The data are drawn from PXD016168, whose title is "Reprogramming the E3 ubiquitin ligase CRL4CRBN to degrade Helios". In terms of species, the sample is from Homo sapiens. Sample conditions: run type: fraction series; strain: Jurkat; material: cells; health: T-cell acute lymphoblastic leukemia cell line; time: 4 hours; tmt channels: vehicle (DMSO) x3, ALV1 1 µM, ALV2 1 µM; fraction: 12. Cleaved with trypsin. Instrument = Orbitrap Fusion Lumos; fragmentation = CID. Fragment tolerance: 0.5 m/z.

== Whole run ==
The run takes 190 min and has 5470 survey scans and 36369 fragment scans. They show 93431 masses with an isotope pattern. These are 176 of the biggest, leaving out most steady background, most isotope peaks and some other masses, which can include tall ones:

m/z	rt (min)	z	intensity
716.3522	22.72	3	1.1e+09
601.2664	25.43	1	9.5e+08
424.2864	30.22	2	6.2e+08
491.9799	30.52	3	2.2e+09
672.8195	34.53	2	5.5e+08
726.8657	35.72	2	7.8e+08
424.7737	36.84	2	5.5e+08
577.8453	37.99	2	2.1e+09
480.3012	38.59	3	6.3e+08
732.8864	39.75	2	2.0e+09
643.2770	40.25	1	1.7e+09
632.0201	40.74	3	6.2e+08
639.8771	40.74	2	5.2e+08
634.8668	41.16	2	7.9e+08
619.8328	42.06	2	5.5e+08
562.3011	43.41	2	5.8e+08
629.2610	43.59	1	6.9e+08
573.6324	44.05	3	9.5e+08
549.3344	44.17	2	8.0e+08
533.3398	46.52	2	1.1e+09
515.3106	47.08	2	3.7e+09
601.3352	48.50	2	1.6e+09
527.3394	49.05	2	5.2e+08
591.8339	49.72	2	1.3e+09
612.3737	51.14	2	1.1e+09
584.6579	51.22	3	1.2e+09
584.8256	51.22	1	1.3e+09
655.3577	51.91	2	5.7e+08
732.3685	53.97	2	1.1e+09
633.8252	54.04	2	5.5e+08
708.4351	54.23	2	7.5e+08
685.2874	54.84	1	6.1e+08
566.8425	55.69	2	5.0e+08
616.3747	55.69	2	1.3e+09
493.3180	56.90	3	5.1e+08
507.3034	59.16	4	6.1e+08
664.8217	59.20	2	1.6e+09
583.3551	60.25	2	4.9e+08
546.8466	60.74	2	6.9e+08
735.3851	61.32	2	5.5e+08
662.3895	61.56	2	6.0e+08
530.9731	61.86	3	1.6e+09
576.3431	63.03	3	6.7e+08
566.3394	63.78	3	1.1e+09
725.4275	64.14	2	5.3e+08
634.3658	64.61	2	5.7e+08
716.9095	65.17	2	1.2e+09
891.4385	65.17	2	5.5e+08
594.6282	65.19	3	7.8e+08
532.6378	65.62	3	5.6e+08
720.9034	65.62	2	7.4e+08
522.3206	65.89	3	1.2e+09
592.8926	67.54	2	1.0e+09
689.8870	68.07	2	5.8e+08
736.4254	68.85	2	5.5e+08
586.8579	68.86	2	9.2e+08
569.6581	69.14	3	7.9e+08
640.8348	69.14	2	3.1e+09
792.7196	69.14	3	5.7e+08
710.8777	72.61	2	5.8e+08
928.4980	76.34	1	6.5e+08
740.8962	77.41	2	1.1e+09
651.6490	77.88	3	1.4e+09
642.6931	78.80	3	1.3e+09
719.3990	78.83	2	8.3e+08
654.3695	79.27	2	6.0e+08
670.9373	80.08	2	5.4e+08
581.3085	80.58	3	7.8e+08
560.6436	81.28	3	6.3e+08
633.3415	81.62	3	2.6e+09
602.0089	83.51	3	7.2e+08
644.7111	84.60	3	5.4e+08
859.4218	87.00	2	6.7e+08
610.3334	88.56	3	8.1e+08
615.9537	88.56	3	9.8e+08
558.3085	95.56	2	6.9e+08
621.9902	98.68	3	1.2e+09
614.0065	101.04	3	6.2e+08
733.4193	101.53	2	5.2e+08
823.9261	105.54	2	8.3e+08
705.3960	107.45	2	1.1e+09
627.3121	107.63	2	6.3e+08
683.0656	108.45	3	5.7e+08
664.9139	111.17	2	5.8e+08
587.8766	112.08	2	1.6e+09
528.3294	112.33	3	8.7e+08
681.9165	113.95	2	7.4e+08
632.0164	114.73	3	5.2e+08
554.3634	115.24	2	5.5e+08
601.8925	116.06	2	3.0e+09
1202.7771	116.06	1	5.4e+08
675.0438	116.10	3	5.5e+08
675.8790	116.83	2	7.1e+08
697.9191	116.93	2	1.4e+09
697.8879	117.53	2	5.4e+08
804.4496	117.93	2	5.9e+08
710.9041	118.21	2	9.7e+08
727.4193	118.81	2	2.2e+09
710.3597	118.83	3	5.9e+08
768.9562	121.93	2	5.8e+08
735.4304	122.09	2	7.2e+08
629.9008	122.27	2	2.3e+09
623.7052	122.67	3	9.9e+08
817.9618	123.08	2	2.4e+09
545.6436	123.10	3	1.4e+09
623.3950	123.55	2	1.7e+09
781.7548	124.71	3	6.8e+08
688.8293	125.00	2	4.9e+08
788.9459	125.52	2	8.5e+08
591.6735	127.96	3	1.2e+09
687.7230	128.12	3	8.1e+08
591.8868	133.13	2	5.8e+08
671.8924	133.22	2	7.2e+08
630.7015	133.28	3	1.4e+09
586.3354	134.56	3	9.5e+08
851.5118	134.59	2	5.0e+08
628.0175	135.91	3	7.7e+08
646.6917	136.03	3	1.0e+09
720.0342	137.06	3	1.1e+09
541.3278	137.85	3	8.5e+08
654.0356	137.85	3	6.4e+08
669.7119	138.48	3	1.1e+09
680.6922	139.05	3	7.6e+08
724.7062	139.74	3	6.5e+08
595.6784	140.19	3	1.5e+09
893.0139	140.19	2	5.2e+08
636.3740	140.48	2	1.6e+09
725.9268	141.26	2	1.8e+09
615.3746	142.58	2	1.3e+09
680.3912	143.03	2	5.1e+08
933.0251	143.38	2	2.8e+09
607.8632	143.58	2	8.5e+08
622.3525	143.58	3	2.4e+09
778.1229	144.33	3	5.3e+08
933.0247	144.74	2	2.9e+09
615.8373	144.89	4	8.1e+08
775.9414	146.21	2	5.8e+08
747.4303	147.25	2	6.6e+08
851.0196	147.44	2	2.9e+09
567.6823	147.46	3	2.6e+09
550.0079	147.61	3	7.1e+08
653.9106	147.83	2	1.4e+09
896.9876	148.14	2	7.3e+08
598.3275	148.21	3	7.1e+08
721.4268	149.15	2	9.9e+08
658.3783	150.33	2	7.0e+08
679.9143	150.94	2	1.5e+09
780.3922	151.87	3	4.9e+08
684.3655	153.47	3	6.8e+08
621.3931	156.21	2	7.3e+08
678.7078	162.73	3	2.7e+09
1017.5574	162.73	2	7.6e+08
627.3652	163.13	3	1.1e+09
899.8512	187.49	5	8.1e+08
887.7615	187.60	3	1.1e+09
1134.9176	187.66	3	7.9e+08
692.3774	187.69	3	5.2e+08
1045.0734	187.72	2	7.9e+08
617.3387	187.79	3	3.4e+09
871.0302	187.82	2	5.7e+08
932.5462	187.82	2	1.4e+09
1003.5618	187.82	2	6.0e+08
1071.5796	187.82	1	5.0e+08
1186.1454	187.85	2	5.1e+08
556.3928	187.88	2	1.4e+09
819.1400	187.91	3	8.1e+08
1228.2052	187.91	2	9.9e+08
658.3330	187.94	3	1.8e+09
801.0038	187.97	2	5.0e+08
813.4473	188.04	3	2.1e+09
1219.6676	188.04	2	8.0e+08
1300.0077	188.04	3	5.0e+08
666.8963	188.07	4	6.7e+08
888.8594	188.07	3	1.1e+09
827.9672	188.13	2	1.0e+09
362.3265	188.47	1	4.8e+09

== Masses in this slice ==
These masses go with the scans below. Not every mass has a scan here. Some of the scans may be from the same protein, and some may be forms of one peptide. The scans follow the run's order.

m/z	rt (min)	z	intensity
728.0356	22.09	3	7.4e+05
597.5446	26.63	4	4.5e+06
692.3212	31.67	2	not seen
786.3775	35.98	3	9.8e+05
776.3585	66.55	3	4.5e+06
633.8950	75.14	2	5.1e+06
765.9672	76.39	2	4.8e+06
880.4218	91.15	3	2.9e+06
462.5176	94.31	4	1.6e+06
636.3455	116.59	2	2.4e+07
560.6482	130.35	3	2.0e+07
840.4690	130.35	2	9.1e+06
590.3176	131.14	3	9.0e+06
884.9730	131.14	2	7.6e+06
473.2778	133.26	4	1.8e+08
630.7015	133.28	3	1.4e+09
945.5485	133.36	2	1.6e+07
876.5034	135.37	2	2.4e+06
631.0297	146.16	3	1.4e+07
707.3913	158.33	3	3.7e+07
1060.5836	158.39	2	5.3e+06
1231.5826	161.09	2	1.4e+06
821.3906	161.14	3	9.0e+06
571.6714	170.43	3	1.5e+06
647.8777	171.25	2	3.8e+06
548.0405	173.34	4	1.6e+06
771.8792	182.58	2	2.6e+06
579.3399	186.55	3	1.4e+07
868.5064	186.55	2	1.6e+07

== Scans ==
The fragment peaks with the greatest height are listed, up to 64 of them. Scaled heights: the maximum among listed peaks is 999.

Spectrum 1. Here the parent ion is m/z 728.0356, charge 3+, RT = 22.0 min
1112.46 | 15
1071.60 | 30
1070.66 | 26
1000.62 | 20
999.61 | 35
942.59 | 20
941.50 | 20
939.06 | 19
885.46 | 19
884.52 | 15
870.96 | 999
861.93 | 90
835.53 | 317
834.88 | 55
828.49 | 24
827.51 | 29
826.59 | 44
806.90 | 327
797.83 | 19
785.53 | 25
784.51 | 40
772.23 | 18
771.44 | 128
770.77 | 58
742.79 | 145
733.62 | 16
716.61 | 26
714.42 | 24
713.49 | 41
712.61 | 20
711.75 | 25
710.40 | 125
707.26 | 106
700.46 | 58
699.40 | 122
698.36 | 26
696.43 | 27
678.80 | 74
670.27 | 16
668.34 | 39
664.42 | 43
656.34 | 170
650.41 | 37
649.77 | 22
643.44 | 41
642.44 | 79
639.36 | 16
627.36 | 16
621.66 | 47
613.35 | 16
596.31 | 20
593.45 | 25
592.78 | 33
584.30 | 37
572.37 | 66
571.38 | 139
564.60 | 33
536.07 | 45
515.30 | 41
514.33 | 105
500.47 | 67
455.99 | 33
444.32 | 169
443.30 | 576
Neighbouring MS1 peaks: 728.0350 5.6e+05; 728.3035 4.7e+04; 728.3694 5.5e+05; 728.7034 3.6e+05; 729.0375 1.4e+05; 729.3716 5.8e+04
Matches:
* [TMT6plex]-GAAAAAAASGAAGGGGGGAGAGAPGGGR, very high
What each peak is: y(5) = 443.30; y(5) isotope = 444.32; y(6) = 514.33; y(6) isotope = 515.30; y(7) or b(5) = 571.38; y(19)^2 = 656.34; y(9) = 699.40; y(9) isotope = 700.46; b(18)^2 = 707.26; b(7) = 713.49; b(7) isotope = 714.42; b(19)^2 = 742.79; b(8) = 784.51; b(8) isotope = 785.53; y(12) = 884.52; b(11) = 999.61; b(11) isotope = 1000.62; b(12) = 1070.66

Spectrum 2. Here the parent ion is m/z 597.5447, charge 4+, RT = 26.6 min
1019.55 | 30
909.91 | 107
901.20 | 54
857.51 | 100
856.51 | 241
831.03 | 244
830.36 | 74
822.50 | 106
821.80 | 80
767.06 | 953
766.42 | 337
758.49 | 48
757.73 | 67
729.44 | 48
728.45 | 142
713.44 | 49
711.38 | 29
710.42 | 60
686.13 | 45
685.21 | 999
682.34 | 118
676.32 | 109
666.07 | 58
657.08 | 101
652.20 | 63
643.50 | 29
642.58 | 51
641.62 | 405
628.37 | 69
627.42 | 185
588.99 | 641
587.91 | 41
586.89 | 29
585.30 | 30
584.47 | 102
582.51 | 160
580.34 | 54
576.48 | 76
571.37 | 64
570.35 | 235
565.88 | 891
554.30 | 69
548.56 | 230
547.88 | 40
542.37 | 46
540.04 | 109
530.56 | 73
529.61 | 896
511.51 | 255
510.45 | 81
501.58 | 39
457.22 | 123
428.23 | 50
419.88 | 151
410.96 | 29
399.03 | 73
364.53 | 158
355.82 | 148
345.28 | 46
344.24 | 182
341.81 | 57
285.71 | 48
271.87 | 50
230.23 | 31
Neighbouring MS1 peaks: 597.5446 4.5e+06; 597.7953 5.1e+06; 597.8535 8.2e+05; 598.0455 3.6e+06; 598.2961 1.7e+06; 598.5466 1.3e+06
Matches:
* [TMT6plex]-NPEGTQYSSHPQMAAMRPR, very high
What each peak is: b(1) = 344.24; y(12)^3 = 457.22; b(7)^2 = 510.45; y(13)^3 = 511.51; y(9)^2 = 529.61; b(3) = 570.35; b(3) isotope = 571.37; b(4) = 627.42; b(4) isotope = 628.37; y(11)^2 = 641.62; b(10)-18^2 = 657.08; b(10)^2 = 666.07; y(18)^3 = 682.34; y(12)^2 = 685.21; b(5)-18 = 710.42; b(5) = 728.45; b(5) isotope = 729.44; y(13)^2 = 766.42; y(14)^2 = 830.36; b(6) = 856.51; b(6) isotope = 857.51; y(16)^2 = 909.91; b(7) = 1019.55

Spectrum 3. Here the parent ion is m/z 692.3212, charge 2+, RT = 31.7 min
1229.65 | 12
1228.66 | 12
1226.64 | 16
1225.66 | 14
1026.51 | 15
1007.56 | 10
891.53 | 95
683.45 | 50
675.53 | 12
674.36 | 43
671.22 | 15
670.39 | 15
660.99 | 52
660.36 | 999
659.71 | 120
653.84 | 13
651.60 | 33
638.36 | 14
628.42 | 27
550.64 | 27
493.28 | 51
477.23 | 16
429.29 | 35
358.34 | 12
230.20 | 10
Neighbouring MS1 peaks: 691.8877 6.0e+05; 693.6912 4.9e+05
Matches:
* [TMT6plex]-QTWMDNM[Oxidation]GR, high
* [TMT6plex]-QTWM[Oxidation]DNMGR, very low
The peaks do not settle the modification site.
What each peak is under the best match: b(1) = 358.34; y(4) = 493.28; b(3)-17 = 628.42; parent-18^2 = 683.45; b(5) = 891.53

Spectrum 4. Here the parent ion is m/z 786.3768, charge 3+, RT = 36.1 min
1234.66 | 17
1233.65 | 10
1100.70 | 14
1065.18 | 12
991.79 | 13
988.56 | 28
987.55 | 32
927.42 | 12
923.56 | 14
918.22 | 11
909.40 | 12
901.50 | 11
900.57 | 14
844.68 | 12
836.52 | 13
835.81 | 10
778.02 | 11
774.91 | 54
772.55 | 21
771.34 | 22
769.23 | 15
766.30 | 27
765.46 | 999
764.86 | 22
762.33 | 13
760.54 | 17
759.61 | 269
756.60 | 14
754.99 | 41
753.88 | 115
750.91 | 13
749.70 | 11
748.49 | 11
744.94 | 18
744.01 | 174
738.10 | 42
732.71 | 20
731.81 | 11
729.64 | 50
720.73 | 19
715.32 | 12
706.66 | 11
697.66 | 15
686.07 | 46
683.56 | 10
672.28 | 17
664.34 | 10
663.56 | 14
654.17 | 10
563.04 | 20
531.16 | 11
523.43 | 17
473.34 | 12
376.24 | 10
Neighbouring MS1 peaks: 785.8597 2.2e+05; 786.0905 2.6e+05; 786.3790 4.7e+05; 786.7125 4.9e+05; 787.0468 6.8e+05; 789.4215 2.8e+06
Matches:
* [TMT6plex]-EEINM[Oxidation]EQNHSETM[Oxidation]FK[TMT6plex], high
What each peak is: y(7)^2 = 563.04; b(9)^2 = 686.07; b(10)^2 = 729.64; y(4) = 771.34; y(6) = 987.55

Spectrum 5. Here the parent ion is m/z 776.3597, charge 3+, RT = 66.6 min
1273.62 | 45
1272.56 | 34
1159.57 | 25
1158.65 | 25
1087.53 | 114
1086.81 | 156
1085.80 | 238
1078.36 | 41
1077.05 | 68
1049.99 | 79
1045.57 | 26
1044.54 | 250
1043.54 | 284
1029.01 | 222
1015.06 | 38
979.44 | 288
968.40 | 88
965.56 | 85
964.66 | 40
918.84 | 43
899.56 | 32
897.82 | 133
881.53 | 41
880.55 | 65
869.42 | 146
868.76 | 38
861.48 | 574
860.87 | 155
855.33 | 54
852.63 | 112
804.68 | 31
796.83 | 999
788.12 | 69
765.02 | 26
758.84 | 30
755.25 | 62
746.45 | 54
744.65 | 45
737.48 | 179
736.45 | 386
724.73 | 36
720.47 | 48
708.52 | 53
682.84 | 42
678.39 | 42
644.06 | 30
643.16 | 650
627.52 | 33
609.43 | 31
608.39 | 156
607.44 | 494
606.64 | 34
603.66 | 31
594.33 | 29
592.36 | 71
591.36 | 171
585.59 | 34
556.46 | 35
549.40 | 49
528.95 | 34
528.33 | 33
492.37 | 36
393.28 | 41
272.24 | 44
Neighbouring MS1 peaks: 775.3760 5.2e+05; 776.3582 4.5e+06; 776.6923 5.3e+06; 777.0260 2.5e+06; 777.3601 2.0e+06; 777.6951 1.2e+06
Matches:
* [TMT6plex]-YVDEYRNDYC[Carbamidomethyl]EGYVPR, very high
What each peak is: y(2) = 272.24; b(1) = 393.28; b(2) = 492.37; y(5) = 591.36; y(5) isotope = 592.36; b(3) = 607.44; b(3) isotope = 608.39; b(8)^2 = 643.16; y(6) = 720.47; b(4) = 736.45; b(4) isotope = 737.48; y(12)^2 = 796.83; b(10)^2 = 804.68; y(13)^2 = 860.87; y(7) = 880.55; b(12)^2 = 897.82; b(5) = 899.56; y(15)^2 = 968.40; y(8) = 1043.54; b(15)^2 = 1077.05; y(9) = 1158.65; y(10) = 1272.56

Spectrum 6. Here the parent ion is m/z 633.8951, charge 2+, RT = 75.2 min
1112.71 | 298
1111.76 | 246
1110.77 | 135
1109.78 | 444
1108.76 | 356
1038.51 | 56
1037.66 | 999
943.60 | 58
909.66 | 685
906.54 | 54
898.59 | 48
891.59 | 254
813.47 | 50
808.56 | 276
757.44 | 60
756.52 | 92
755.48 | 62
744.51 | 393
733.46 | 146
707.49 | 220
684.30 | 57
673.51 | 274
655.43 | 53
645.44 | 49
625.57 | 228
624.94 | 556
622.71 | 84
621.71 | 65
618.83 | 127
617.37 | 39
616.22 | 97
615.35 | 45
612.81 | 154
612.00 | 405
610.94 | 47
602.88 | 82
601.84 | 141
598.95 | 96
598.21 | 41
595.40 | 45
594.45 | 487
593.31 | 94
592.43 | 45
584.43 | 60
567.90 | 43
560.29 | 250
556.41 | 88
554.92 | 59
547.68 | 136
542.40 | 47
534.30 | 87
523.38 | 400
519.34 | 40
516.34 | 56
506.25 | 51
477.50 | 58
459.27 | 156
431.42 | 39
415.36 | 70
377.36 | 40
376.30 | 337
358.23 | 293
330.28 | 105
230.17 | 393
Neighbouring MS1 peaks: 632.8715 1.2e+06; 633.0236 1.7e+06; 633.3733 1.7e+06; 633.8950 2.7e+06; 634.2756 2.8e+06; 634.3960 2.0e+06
Matches:
* [TMT6plex]-QTTLAFK[TMT6plex], very high
What each peak is: a(1) = 330.28; b(1) = 358.23; y(1) = 376.30; y(1) isotope = 377.36; a(2) = 431.42; b(2) = 459.27; y(2) = 523.38; b(3)-18 = 542.40; b(3) = 560.29; y(3) = 594.45; y(3) isotope = 595.40; parent-18^2 = 624.94; a(4) = 645.44; b(4)-18 = 655.43; b(4) = 673.51; y(4) = 707.49; b(5) = 744.51; y(5) = 808.56; b(6) = 891.59; y(6) = 909.66

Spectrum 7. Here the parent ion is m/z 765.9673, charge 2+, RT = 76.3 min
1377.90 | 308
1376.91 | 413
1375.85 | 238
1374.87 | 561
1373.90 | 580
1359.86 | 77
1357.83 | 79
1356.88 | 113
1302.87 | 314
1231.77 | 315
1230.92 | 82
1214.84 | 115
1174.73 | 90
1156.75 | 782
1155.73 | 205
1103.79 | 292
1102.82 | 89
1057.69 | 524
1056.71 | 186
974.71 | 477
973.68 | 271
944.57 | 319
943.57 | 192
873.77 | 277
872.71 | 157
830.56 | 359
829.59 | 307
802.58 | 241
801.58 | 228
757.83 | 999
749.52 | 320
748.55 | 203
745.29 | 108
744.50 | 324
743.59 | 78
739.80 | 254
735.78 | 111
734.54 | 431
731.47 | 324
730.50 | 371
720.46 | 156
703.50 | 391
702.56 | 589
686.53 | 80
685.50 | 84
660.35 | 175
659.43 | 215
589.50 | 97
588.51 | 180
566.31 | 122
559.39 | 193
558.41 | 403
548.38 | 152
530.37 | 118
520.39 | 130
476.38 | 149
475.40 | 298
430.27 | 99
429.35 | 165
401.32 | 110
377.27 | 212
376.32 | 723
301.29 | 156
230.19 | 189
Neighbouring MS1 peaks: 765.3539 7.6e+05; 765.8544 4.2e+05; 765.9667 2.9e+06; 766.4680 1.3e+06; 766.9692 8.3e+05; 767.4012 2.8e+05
Matches:
* [TMT6plex]-AQETAVNLVK[TMT6plex], very high
What each peak is: b(1) = 301.29; y(1) = 376.32; y(1) isotope = 377.27; a(2) = 401.32; b(2) = 429.35; y(2) = 475.40; a(3) = 530.37; b(3) = 558.41; b(3) isotope = 559.39; y(3) = 588.51; b(4) = 659.43; y(4)-17 = 685.50; y(4) = 702.56; b(5) = 730.50; y(5) = 801.58; b(6) = 829.59; y(6) = 872.71; b(7) = 943.57; y(7) = 973.68; b(8) = 1056.71; y(8) = 1102.82; b(9) = 1155.73; y(9) = 1230.92

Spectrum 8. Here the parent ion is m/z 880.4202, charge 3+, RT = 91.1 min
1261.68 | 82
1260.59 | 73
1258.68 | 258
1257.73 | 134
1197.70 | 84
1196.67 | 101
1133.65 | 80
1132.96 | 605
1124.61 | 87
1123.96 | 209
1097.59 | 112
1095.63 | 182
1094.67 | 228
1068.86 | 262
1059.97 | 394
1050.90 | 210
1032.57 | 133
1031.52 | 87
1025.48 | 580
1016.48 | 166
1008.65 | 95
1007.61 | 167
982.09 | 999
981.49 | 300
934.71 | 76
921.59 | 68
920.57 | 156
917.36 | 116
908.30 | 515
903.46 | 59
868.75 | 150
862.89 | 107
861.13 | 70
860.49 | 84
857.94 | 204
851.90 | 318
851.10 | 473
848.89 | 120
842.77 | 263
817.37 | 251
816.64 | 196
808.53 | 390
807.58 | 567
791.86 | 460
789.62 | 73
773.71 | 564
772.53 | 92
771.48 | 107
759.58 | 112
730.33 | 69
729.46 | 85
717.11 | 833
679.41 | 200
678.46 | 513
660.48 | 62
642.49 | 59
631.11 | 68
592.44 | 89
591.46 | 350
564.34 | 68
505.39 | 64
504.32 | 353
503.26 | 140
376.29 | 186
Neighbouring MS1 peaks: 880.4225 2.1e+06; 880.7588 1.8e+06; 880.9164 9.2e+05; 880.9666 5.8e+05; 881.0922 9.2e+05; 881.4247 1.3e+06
Matches:
* [TMT6plex]-HSSDDYYYGDISSLESSQK[TMT6plex], very high
What each peak is: y(1) = 376.29; y(2) = 504.32; y(2) isotope = 505.39; y(3) = 591.46; y(3) isotope = 592.44; b(8)^2 = 631.11; y(4)-18 = 660.48; y(4) = 678.46; y(4) isotope = 679.41; b(10)^2 = 717.11; b(5) = 771.48; b(11)^2 = 773.71; y(5)-18 = 789.62; y(5) = 807.58; b(13)^2 = 860.49; y(6) = 920.57; y(6) isotope = 921.59; b(15)^2 = 981.49; y(7) = 1007.61; y(7) isotope = 1008.65; b(17)^2 = 1068.86; y(8) = 1094.67; y(8) isotope = 1095.63; b(7) = 1097.59; b(18)^2 = 1132.96; b(8) = 1260.59

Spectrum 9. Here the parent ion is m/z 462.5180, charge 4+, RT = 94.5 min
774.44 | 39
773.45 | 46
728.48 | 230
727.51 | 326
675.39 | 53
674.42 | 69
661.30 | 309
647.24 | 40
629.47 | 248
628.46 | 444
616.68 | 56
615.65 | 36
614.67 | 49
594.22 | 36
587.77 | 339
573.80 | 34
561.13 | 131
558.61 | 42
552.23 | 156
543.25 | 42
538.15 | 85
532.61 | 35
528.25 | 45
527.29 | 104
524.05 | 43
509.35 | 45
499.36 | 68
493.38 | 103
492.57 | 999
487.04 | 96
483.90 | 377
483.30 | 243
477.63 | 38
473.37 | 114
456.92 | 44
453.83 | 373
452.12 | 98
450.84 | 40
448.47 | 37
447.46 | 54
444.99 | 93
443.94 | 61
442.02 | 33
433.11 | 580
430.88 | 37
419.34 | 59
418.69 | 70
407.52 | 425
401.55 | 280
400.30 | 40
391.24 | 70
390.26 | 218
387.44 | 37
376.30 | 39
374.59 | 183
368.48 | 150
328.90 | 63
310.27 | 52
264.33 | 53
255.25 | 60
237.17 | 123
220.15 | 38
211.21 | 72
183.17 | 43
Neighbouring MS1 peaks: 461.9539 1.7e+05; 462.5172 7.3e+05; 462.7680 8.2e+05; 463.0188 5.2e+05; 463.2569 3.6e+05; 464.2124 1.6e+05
Matches:
* [TMT6plex]-LGVEVHPLVFHTNR, very high
What each peak is: y(9)^3 = 374.59; y(3) = 390.26; y(3) isotope = 391.24; b(2) = 400.30; y(10)^3 = 407.52; b(6)^2 = 433.11; y(7)^2 = 443.94; y(8)-18^2 or y(12)^3 = 483.30; b(11)^3 = 487.04; y(8)^2 = 492.57; b(3) = 499.36; y(4) = 527.29; y(4) isotope = 528.25; b(8)^2 = 538.15; y(9)^2 = 561.13; b(9)^2 = 587.77; b(4) = 628.46; b(10)^2 = 661.30; y(5) = 674.42; b(5) = 727.51; y(6) = 773.45

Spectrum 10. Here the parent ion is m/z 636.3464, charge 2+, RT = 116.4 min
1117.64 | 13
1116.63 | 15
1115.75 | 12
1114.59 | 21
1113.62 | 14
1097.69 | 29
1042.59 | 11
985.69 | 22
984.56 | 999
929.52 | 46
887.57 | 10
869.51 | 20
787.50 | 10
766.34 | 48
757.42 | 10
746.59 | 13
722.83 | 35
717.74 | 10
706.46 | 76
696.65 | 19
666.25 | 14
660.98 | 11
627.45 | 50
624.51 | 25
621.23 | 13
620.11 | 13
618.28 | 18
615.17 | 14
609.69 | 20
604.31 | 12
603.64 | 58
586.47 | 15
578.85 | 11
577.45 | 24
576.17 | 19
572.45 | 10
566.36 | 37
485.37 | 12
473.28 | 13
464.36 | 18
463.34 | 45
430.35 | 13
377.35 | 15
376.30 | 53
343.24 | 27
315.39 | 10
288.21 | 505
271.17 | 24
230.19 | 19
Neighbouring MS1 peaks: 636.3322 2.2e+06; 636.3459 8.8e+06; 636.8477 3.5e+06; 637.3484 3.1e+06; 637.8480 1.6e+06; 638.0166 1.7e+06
Matches:
* [TMT6plex]-ISFEYDLR, very high
What each peak is: y(2)-17 = 271.17; y(2) = 288.21; b(1) = 343.24; y(4) = 566.36; b(3) = 577.45; parent-18^2 = 627.45; b(4) = 706.46; b(5) = 869.51; y(7) = 929.52; b(6) = 984.56; b(6) isotope = 985.69; b(7) = 1097.69

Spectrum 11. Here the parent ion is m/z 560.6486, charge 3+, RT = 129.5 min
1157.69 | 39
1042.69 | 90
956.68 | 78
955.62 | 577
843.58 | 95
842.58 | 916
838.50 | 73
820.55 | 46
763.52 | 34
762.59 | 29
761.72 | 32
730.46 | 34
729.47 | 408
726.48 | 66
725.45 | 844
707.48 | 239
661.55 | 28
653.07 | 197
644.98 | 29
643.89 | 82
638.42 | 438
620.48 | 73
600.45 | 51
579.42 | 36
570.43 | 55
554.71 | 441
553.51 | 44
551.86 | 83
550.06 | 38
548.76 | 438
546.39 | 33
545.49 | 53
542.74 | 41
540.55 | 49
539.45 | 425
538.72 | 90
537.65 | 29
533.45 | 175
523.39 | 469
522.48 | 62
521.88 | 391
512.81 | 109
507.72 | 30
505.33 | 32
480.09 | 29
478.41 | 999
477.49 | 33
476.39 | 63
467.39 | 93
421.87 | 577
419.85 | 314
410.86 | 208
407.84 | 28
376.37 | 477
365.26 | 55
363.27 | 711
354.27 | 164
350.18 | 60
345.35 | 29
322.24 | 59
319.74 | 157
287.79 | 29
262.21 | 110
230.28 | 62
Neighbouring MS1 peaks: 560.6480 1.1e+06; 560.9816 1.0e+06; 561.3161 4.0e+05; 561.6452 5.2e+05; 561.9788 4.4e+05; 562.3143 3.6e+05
Matches:
* [TMT6plex]-QLEELLSDM[Oxidation]K[TMT6plex], very high
What each peak is: y(2)^2 = 262.21; y(3)^2 = 319.74; y(4)^2 = 363.27; y(1) = 376.37; y(5)-18^2 = 410.86; y(5)^2 = 419.85; b(5)^2 = 421.87; y(6)-18^2 = 467.39; y(6)^2 = 476.39; b(6)^2 = 478.41; y(2)-18 = 505.33; b(7)-18^2 = 512.81; b(7)^2 = 521.88; y(2) = 523.39; parent-18^3 = 554.71; b(8)-18^2 = 570.43; b(8)^2 = 579.42; b(3) = 600.45; y(3)-18 = 620.48; y(3) = 638.42; b(9)-18^2 = 643.89; b(9)^2 or y(9)-18^2 = 653.07; y(4)-18 = 707.48; y(4) = 725.45; y(4) isotope = 726.48; b(4) = 729.47; b(4) isotope = 730.46; y(5)-18 = 820.55; y(5) = 838.50; b(5) = 842.58; b(5) isotope = 843.58; b(6) = 955.62; b(6) isotope = 956.68; b(7) = 1042.69; b(8) = 1157.69

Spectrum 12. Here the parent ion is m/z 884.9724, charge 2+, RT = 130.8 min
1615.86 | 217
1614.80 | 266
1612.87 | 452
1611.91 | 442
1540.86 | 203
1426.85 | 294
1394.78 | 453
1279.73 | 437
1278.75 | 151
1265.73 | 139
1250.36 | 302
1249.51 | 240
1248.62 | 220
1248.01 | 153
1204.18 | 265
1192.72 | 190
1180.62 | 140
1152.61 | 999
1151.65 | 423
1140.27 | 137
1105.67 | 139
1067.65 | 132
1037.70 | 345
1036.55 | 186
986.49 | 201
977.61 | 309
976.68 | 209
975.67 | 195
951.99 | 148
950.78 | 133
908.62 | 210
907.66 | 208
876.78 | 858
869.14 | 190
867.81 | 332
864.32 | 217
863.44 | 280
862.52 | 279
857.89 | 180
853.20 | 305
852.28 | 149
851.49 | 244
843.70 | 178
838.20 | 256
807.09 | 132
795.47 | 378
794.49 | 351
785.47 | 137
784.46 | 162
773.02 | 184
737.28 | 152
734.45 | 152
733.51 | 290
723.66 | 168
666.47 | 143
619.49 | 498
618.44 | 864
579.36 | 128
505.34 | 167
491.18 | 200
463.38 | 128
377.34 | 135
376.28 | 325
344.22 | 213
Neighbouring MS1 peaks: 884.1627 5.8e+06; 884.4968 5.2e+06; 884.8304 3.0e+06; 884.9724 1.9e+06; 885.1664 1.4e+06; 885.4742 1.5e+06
Matches:
* [TMT6plex]-NFSSEIEDLEK[TMT6plex], very high
What each peak is: b(1) = 344.22; y(1) = 376.28; a(2) = 463.38; y(2) = 505.34; y(3) = 618.44; y(4) = 733.51; y(4) isotope = 734.45; b(5) = 794.49; y(5) = 862.52; b(6) = 907.66; y(6) = 975.67; b(7) = 1036.55; b(8) = 1151.65; y(9) = 1278.75

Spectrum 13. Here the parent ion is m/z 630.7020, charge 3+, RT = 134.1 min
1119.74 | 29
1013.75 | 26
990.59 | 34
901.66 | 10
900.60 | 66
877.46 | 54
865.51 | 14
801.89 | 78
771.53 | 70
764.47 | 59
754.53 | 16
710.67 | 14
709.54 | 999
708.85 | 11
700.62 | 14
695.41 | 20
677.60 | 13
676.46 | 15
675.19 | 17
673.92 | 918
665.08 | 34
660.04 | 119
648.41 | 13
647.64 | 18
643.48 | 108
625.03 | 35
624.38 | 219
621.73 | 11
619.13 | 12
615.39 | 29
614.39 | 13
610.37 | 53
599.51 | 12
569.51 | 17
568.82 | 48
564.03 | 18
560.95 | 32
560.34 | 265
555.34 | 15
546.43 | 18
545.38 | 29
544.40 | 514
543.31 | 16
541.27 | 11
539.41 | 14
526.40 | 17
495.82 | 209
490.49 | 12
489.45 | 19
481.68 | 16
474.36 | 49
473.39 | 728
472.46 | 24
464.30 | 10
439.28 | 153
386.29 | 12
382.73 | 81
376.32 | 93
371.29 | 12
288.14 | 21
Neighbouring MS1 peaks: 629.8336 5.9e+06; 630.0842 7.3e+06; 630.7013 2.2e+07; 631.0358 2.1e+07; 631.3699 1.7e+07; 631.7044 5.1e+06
Matches:
* [TMT6plex]-AYYHLLEQVAPK[TMT6plex], very high
What each peak is: y(1) = 376.32; b(4)^2 = 382.73; b(5)^2 = 439.28; y(2) = 473.39; y(2) isotope = 474.36; b(6)^2 = 495.82; y(3) = 544.40; y(3) isotope = 545.38; b(7)^2 = 560.34; b(3)-17 = 610.37; b(8)-18^2 = 615.39; b(8)^2 = 624.38; y(4) = 643.48; b(9)-18^2 = 665.08; b(9)^2 = 673.92; b(10)^2 = 709.54; b(4) = 764.47; y(5) = 771.53; b(5) = 877.46; y(6) = 900.60; y(6) isotope = 901.66; b(6) = 990.59; y(7) = 1013.75; b(7) = 1119.74

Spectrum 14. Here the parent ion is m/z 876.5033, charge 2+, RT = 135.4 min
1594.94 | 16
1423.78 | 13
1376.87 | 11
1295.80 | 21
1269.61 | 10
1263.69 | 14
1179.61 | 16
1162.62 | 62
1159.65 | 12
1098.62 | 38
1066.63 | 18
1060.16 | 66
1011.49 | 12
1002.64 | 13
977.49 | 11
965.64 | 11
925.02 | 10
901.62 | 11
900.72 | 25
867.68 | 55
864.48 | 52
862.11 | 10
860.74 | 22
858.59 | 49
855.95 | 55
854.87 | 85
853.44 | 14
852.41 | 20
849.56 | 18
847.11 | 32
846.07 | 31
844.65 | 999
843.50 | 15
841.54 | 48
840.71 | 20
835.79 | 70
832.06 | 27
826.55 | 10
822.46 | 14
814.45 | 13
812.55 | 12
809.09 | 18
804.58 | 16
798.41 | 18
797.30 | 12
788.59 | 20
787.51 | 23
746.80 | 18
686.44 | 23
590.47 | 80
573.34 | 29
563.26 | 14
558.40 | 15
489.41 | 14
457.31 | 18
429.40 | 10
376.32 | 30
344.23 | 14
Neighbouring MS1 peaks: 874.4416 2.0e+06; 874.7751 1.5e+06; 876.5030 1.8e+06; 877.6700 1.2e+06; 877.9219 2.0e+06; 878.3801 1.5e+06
Matches:
* [TMT6plex]-NITQTLM[Oxidation]DTLK[TMT6plex], very high
What each peak is: y(1) = 376.32; y(2) = 489.41; y(3)-17 = 573.34; y(3) = 590.47; b(4) = 686.44; b(5) = 787.51; y(5) = 852.41; y(5) isotope = 853.44; parent-18^2 = 867.68; b(6) = 900.72; b(6) isotope = 901.62; b(8) = 1162.62; b(9) = 1263.69; y(9) = 1295.80

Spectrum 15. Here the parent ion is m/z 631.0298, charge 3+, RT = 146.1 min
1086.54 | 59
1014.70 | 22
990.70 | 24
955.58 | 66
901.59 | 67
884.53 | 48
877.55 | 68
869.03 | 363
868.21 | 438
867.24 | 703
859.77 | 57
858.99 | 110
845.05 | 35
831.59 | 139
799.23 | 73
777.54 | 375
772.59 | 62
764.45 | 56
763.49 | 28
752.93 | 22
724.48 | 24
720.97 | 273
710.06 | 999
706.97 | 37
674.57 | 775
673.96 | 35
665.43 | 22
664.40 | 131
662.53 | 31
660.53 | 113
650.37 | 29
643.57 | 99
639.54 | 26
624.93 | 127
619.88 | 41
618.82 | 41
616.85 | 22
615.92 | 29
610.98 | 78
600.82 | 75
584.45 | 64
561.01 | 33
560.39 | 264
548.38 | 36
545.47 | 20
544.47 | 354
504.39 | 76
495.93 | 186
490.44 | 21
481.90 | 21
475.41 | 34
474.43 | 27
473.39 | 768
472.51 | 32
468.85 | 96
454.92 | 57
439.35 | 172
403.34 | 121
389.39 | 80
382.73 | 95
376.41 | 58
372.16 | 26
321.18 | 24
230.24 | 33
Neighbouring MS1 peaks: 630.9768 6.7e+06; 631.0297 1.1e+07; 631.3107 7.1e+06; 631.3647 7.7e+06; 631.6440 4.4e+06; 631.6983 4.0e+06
Against scan 13, this peptide measures about 0.98 Da heavier. Recurring here: that scan's b(5)^2, b(6), b(6)^2, b(7)^2, y(1), y(2), y(3) and y(4).
Matches:
* [TMT6plex]-AYYHLLEQ[Deamidated]VAPK[TMT6plex], very high
What each peak is: y(1) = 376.41; b(4)^2 = 382.73; b(5)^2 = 439.35; y(2) = 473.39; y(2) isotope = 474.43; b(6)^2 = 495.93; y(3) = 544.47; y(3) isotope = 545.47; b(7)^2 = 560.39; b(8)^2 = 624.93; y(4) = 643.57; b(9)^2 = 674.57; b(10)^2 = 710.06; b(4) = 764.45; y(5) = 772.59; b(5) = 877.55; y(6) = 901.59; b(6) = 990.70; y(7) = 1014.70

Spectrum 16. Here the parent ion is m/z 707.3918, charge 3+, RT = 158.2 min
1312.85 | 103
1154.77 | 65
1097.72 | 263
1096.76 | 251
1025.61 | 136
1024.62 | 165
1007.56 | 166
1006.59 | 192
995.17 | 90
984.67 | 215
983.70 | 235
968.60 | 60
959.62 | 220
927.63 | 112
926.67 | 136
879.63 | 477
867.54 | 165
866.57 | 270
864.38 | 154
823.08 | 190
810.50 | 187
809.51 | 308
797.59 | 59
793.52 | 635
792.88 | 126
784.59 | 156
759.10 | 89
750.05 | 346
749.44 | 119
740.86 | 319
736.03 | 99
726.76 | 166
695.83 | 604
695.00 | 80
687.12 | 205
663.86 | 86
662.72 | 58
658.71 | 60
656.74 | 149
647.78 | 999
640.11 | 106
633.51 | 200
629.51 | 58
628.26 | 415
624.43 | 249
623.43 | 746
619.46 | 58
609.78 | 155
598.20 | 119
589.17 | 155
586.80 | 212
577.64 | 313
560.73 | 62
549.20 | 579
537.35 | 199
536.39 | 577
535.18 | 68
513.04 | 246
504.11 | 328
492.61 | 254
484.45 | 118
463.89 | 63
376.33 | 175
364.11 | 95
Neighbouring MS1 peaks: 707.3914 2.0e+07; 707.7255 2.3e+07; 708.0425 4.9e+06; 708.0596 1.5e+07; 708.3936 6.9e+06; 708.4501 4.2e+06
Matches:
* [TMT6plex]-VLINGAEGIGTGWSC[Carbamidomethyl]K[TMT6plex], very high
What each peak is: y(1) = 376.33; b(7)^2 = 463.89; y(6)^2 = 484.45; b(8)^2 = 492.61; y(7)^2 = 513.04; y(2) = 536.39; y(2) isotope = 537.35; b(9)^2 = 549.20; b(10)^2 = 577.64; y(9)^2 = 598.20; y(3) = 623.43; y(3) isotope = 624.43; b(11)^2 = 628.26; b(12)^2 = 656.74; y(10)^2 = 662.72; y(12)^2 = 726.76; b(13)^2 = 749.44; b(14)^2 = 792.88; b(6) = 797.59; y(4) = 809.51; y(4) isotope = 810.50; y(5) = 866.57; y(5) isotope = 867.54; b(7) = 926.67; b(8) = 983.70; y(7)-18 = 1006.59; y(7) = 1024.62; y(7) isotope = 1025.61; b(9) = 1096.76

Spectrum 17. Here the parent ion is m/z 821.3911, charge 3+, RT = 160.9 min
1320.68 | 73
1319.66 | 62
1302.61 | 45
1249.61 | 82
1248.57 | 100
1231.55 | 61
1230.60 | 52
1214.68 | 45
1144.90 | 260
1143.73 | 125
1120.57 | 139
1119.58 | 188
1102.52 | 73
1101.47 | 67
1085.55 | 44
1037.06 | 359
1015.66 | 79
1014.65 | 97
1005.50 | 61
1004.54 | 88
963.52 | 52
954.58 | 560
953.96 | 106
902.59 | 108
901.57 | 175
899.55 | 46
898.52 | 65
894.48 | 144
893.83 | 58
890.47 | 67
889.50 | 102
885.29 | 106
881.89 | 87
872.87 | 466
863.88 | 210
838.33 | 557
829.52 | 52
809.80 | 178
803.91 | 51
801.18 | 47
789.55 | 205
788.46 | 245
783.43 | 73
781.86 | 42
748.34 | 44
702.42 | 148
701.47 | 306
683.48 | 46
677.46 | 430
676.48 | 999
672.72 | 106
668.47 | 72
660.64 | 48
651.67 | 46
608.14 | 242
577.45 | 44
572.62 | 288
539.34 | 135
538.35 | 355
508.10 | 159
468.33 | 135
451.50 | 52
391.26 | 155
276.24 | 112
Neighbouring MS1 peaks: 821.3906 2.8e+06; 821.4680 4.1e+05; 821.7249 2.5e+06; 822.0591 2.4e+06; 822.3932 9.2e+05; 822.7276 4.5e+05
Matches:
* [TMT6plex]-AEFVPQLEAEDDTSYFDTR, very high
What each peak is: y(2) = 276.24; y(3) = 391.26; b(7)^2 = 508.10; y(4) = 538.35; y(4) isotope = 539.34; b(8)^2 = 572.62; b(3) = 577.45; b(9)^2 = 608.14; y(11)^2 = 660.64; b(10)^2 = 672.72; b(4) = 676.48; b(4) isotope = 677.46; y(5)-18 = 683.48; y(5) = 701.47; y(5) isotope = 702.42; y(6) = 788.46; b(13)^2 = 838.33; b(14)^2 = 881.89; y(7) = 889.50; y(7) isotope = 890.47; y(15)^2 = 893.83; b(6) = 901.57; b(6) isotope = 902.59; b(15)-18^2 = 953.96; y(8) = 1004.54; y(8) isotope = 1005.50; b(7) = 1014.65; b(7) isotope = 1015.66; y(9)-17 = 1102.52; y(9) = 1119.58; y(9) isotope = 1120.57; b(8) = 1143.73; b(18)^2 = 1144.90; b(9) = 1214.68; y(10)-18 = 1230.60; y(10)-17 = 1231.55; y(10) = 1248.57; y(10) isotope = 1249.61; y(11)-17 = 1302.61; y(11) = 1319.66

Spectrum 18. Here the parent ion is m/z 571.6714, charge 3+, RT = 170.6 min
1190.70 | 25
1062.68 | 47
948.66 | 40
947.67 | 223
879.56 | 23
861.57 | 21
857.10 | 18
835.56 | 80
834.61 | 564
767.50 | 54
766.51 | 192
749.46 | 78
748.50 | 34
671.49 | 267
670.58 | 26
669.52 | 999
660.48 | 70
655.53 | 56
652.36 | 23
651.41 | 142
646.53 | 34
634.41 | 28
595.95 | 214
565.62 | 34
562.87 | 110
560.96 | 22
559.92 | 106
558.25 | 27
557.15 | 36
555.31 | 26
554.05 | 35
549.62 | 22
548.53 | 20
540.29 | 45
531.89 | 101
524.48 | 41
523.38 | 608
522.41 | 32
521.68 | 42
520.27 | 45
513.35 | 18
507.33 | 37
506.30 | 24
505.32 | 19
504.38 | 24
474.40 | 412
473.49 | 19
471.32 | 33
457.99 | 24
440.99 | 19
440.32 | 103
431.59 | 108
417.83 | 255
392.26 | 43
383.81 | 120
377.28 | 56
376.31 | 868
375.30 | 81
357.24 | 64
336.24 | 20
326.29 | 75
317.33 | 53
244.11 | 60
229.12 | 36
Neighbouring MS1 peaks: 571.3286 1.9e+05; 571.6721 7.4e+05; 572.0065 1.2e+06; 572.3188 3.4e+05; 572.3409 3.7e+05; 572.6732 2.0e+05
Matches:
* [TMT6plex]-LQSLYIDQFK[TMT6plex], very high
What each peak is: y(3)^2 = 326.29; y(1) = 376.31; y(1) isotope = 377.28; y(4)^2 = 383.81; b(5)^2 = 417.83; y(5)-18^2 = 431.59; y(5)^2 = 440.32; b(2) = 471.32; b(6)^2 = 474.40; y(2) = 523.38; y(2) isotope = 524.48; b(7)^2 = 531.89; b(3)-18 = 540.29; b(8)^2 = 595.95; y(3)-17 = 634.41; y(3) = 651.41; y(3) isotope = 652.36; b(9)-18^2 = 660.48; b(9)^2 = 669.52; b(4) = 671.49; y(4)-18 = 748.50; y(4)-17 = 749.46; y(4) = 766.51; y(4) isotope = 767.50; b(5) = 834.61; b(5) isotope = 835.56; y(5)-18 = 861.57; y(5) = 879.56; b(6) = 947.67; b(6) isotope = 948.66; b(7) = 1062.68; b(8) = 1190.70

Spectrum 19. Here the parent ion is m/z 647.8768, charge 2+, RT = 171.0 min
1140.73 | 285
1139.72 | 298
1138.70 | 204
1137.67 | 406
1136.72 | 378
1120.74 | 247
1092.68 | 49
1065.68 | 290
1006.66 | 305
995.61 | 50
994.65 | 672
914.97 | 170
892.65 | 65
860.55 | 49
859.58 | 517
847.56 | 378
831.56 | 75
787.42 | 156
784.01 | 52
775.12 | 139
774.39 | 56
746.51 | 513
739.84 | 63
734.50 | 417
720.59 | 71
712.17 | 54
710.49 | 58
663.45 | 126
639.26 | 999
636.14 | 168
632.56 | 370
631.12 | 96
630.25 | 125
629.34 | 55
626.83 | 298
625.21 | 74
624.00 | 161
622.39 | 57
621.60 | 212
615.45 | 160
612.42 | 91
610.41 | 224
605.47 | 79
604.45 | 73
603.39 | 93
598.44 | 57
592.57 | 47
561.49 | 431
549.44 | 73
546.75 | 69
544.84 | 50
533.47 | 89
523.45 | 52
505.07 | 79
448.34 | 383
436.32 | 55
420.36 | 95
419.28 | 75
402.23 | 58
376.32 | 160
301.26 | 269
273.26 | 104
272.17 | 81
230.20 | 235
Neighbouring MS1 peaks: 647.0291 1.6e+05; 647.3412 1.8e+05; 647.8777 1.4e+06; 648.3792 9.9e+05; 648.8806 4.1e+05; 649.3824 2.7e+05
Matches:
* [TMT6plex]-AFIANLFNR, very high
What each peak is: y(2)-17 = 272.17; a(1) = 273.26; b(1) = 301.26; y(3)-17 = 419.28; a(2) = 420.36; y(3) = 436.32; b(2) = 448.34; a(3) = 533.47; y(4) = 549.44; b(3) = 561.49; b(4) = 632.56; parent-18^2 = 639.26; y(5) = 663.45; y(6) = 734.50; b(5) = 746.51; a(6) = 831.56; y(7) = 847.56; b(6) = 859.58; b(6) isotope = 860.55; y(8) = 994.65; y(8) isotope = 995.61; b(7) = 1006.66; a(8) = 1092.68; b(8) = 1120.74

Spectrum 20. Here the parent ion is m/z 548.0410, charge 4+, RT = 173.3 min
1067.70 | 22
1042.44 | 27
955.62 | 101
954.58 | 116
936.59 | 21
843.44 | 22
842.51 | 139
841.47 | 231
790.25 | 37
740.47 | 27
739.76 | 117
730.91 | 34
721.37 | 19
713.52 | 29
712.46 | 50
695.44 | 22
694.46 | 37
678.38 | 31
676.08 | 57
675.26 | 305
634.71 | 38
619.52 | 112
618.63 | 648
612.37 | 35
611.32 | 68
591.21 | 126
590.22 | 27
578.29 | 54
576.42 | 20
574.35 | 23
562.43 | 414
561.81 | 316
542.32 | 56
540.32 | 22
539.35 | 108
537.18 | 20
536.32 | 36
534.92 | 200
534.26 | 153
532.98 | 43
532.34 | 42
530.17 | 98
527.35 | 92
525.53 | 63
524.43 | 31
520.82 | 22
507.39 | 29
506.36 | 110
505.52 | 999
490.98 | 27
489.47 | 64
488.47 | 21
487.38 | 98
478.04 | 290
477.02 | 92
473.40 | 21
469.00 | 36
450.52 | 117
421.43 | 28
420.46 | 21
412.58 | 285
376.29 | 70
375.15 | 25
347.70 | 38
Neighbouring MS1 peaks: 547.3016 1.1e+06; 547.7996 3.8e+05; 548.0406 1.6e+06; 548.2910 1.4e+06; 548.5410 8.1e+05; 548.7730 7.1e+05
Matches:
* [TMT6plex]-FYATEIILGLEHM[Oxidation]HNR, very high
What each peak is: y(11)^3 = 450.52; y(7)^2 = 477.02; b(6)^2 = 478.04; y(8)^2 = 505.52; y(13)^3 = 527.35; y(9)^2 = 561.81; b(8)^2 = 591.21; b(3) = 611.32; b(3) isotope = 612.37; y(10)^2 = 618.63; y(11)^2 = 675.26; b(4)-18 = 694.46; b(4)-18 isotope = 695.44; b(4) = 712.46; b(4) isotope = 713.52; y(12)^2 = 739.76; b(5) = 841.47; b(5) isotope = 842.51; b(6)-18 = 936.59; b(6) = 954.58; b(7) = 1067.70

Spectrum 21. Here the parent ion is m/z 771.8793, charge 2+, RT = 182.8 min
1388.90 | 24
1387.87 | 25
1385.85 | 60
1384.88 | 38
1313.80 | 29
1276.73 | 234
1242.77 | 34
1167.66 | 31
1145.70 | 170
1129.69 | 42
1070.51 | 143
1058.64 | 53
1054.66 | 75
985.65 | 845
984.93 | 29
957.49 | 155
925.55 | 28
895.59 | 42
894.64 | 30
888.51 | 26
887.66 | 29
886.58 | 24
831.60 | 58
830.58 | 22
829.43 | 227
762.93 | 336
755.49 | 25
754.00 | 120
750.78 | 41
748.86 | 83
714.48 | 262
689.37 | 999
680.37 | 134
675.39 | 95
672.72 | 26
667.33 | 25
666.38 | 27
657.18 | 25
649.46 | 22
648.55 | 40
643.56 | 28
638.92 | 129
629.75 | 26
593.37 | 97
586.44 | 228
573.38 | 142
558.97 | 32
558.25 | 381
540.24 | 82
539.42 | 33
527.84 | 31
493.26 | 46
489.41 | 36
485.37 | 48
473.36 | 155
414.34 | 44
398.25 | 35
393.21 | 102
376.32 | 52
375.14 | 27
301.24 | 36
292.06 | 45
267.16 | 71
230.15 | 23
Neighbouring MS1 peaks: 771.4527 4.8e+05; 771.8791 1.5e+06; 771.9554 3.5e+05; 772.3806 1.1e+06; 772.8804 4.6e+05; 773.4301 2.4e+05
Matches:
* [TMT6plex]-SGVLGADGVC[Carbamidomethyl]MTF, very high
What each peak is: y(2) = 267.16; y(3) = 398.25; b(3) = 473.36; y(4)-18 = 540.24; y(4) = 558.25; b(4) = 586.44; b(5) = 643.56; b(6) = 714.48; parent-18^2 = 762.93; y(7) = 829.43; y(7) isotope = 830.58; b(8) = 886.58; y(9) = 957.49; b(9) = 985.65; y(10) = 1070.51; b(10) = 1145.70; b(11) = 1276.73

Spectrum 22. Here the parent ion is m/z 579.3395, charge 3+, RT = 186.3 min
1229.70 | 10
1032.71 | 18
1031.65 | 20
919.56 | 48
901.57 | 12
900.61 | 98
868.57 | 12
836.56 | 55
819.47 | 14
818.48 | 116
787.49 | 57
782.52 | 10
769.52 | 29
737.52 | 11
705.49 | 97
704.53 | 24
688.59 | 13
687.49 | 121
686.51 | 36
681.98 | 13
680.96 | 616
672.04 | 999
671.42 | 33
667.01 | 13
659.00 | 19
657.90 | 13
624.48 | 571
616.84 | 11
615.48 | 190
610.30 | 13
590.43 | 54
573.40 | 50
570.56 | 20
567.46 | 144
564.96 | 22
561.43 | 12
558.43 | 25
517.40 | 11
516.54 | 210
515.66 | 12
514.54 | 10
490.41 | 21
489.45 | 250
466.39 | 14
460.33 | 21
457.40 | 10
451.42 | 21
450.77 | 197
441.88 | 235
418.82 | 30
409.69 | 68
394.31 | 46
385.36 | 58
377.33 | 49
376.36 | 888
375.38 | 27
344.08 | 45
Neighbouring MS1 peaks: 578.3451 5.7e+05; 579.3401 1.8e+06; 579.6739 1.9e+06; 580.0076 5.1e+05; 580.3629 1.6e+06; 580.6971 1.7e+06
Relative to scan 14, the neutral mass is about 16.00 Da lighter. Recurring here: that scan's b(4), b(5), b(6), y(1), y(2) and y(3). Moved by the same mass: scan 14's y(5) to 836.56.
Matches:
* [TMT6plex]-NITQTLMDTLK[TMT6plex], very high
What each peak is: y(1) = 376.36; y(1) isotope = 377.33; b(5)-18^2 = 385.36; b(5)^2 = 394.31; y(5)^2 = 418.82; b(6)-18^2 = 441.88; b(6)^2 = 450.77; b(2) = 457.40; y(2) = 489.45; y(2) isotope = 490.41; b(7)^2 = 516.54; b(3) = 558.43; b(8)-18^2 = 564.96; y(3) = 590.43; b(9)-18^2 = 615.48; b(9)^2 = 624.48; b(10)-18^2 = 672.04; b(10)^2 = 680.96; b(4) = 686.51; y(4)-18 = 687.49; y(4)-18 isotope = 688.59; y(4) = 705.49; b(5)-18 = 769.52; b(5) = 787.49; y(5)-18 = 818.48; y(5)-18 isotope = 819.47; y(5) = 836.56; b(6) = 900.61; b(6) isotope = 901.57; b(7) = 1031.65

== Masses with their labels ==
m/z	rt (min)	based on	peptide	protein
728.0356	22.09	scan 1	[TMT6plex]-GAAAAAAASGAAGGGGGGAGAGAPGGGR	INTS3
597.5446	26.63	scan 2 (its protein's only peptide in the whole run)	[TMT6plex]-NPEGTQYSSHPQMAAMRPR	TOX (rests on one peptide)
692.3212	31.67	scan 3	[TMT6plex]-QTWMDNM[Oxidation]GR (site uncertain)	TOP2A
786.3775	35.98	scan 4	[TMT6plex]-EEINM[Oxidation]EQNHSETM[Oxidation]FK[TMT6plex]	IBTK
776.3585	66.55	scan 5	[TMT6plex]-YVDEYRNDYC[Carbamidomethyl]EGYVPR	CLK4
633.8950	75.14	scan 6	[TMT6plex]-QTTLAFK[TMT6plex]	TOP2A
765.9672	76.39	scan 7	[TMT6plex]-AQETAVNLVK[TMT6plex]	CNTRL
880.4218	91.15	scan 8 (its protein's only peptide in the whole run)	[TMT6plex]-HSSDDYYYGDISSLESSQK[TMT6plex]	HMGXB4 (rests on one peptide)
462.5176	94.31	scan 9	[TMT6plex]-LGVEVHPLVFHTNR	RAN
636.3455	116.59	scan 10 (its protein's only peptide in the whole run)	[TMT6plex]-ISFEYDLR	CDC45 (rests on one peptide)
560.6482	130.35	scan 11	[TMT6plex]-QLEELLSDM[Oxidation]K[TMT6plex]	CHD4 (or a close relative)
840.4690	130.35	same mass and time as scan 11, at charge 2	[TMT6plex]-QLEELLSDM[Oxidation]K[TMT6plex]	CHD4 (or a close relative)
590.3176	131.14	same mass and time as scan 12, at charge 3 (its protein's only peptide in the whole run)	[TMT6plex]-NFSSEIEDLEK[TMT6plex]	MIER3 (rests on one peptide)
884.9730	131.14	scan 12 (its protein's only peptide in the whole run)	[TMT6plex]-NFSSEIEDLEK[TMT6plex]	MIER3 (rests on one peptide)
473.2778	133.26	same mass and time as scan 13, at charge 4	[TMT6plex]-AYYHLLEQVAPK[TMT6plex]	LCP1
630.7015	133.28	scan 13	[TMT6plex]-AYYHLLEQVAPK[TMT6plex]	LCP1
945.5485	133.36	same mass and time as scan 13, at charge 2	[TMT6plex]-AYYHLLEQVAPK[TMT6plex]	LCP1
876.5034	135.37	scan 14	[TMT6plex]-NITQTLM[Oxidation]DTLK[TMT6plex]	RAB3GAP2
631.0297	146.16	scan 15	[TMT6plex]-AYYHLLEQ[Deamidated]VAPK[TMT6plex]	LCP1
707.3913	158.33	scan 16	[TMT6plex]-VLINGAEGIGTGWSC[Carbamidomethyl]K[TMT6plex]	TOP2A
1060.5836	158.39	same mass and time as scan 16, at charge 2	[TMT6plex]-VLINGAEGIGTGWSC[Carbamidomethyl]K[TMT6plex]	TOP2A
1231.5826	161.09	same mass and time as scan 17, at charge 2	[TMT6plex]-AEFVPQLEAEDDTSYFDTR	MAST3
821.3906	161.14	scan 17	[TMT6plex]-AEFVPQLEAEDDTSYFDTR	MAST3
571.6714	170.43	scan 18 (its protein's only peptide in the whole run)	[TMT6plex]-LQSLYIDQFK[TMT6plex]	KANSL2 (rests on one peptide)
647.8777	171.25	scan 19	[TMT6plex]-AFIANLFNR	LCP1
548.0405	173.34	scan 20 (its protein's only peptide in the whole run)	[TMT6plex]-FYATEIILGLEHM[Oxidation]HNR	GRK3 (rests on one peptide)
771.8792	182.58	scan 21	[TMT6plex]-SGVLGADGVC[Carbamidomethyl]MTF	INTS3
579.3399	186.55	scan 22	[TMT6plex]-NITQTLMDTLK[TMT6plex]	RAB3GAP2
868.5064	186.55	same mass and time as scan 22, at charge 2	[TMT6plex]-NITQTLMDTLK[TMT6plex]	RAB3GAP2

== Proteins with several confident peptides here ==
- Scans 1 and 21: 2 peptides of Integrator complex subunit 3 (INTS3, Q68E01). These scans cover residues 8-35 and 155-167 of its 1043 residues.
- Scans 3, 6 and 16: 3 peptides of DNA topoisomerase 2-alpha (TOP2A, P11388). These scans cover residues 192-200, 848-863 and 1277-1283 of its 1531 residues.
- Scans 13, 15 and 19: 2 peptides of Plastin-2 (LCP1, P13796). These scans cover residues 298-309 and 365-373 of its 627 residues.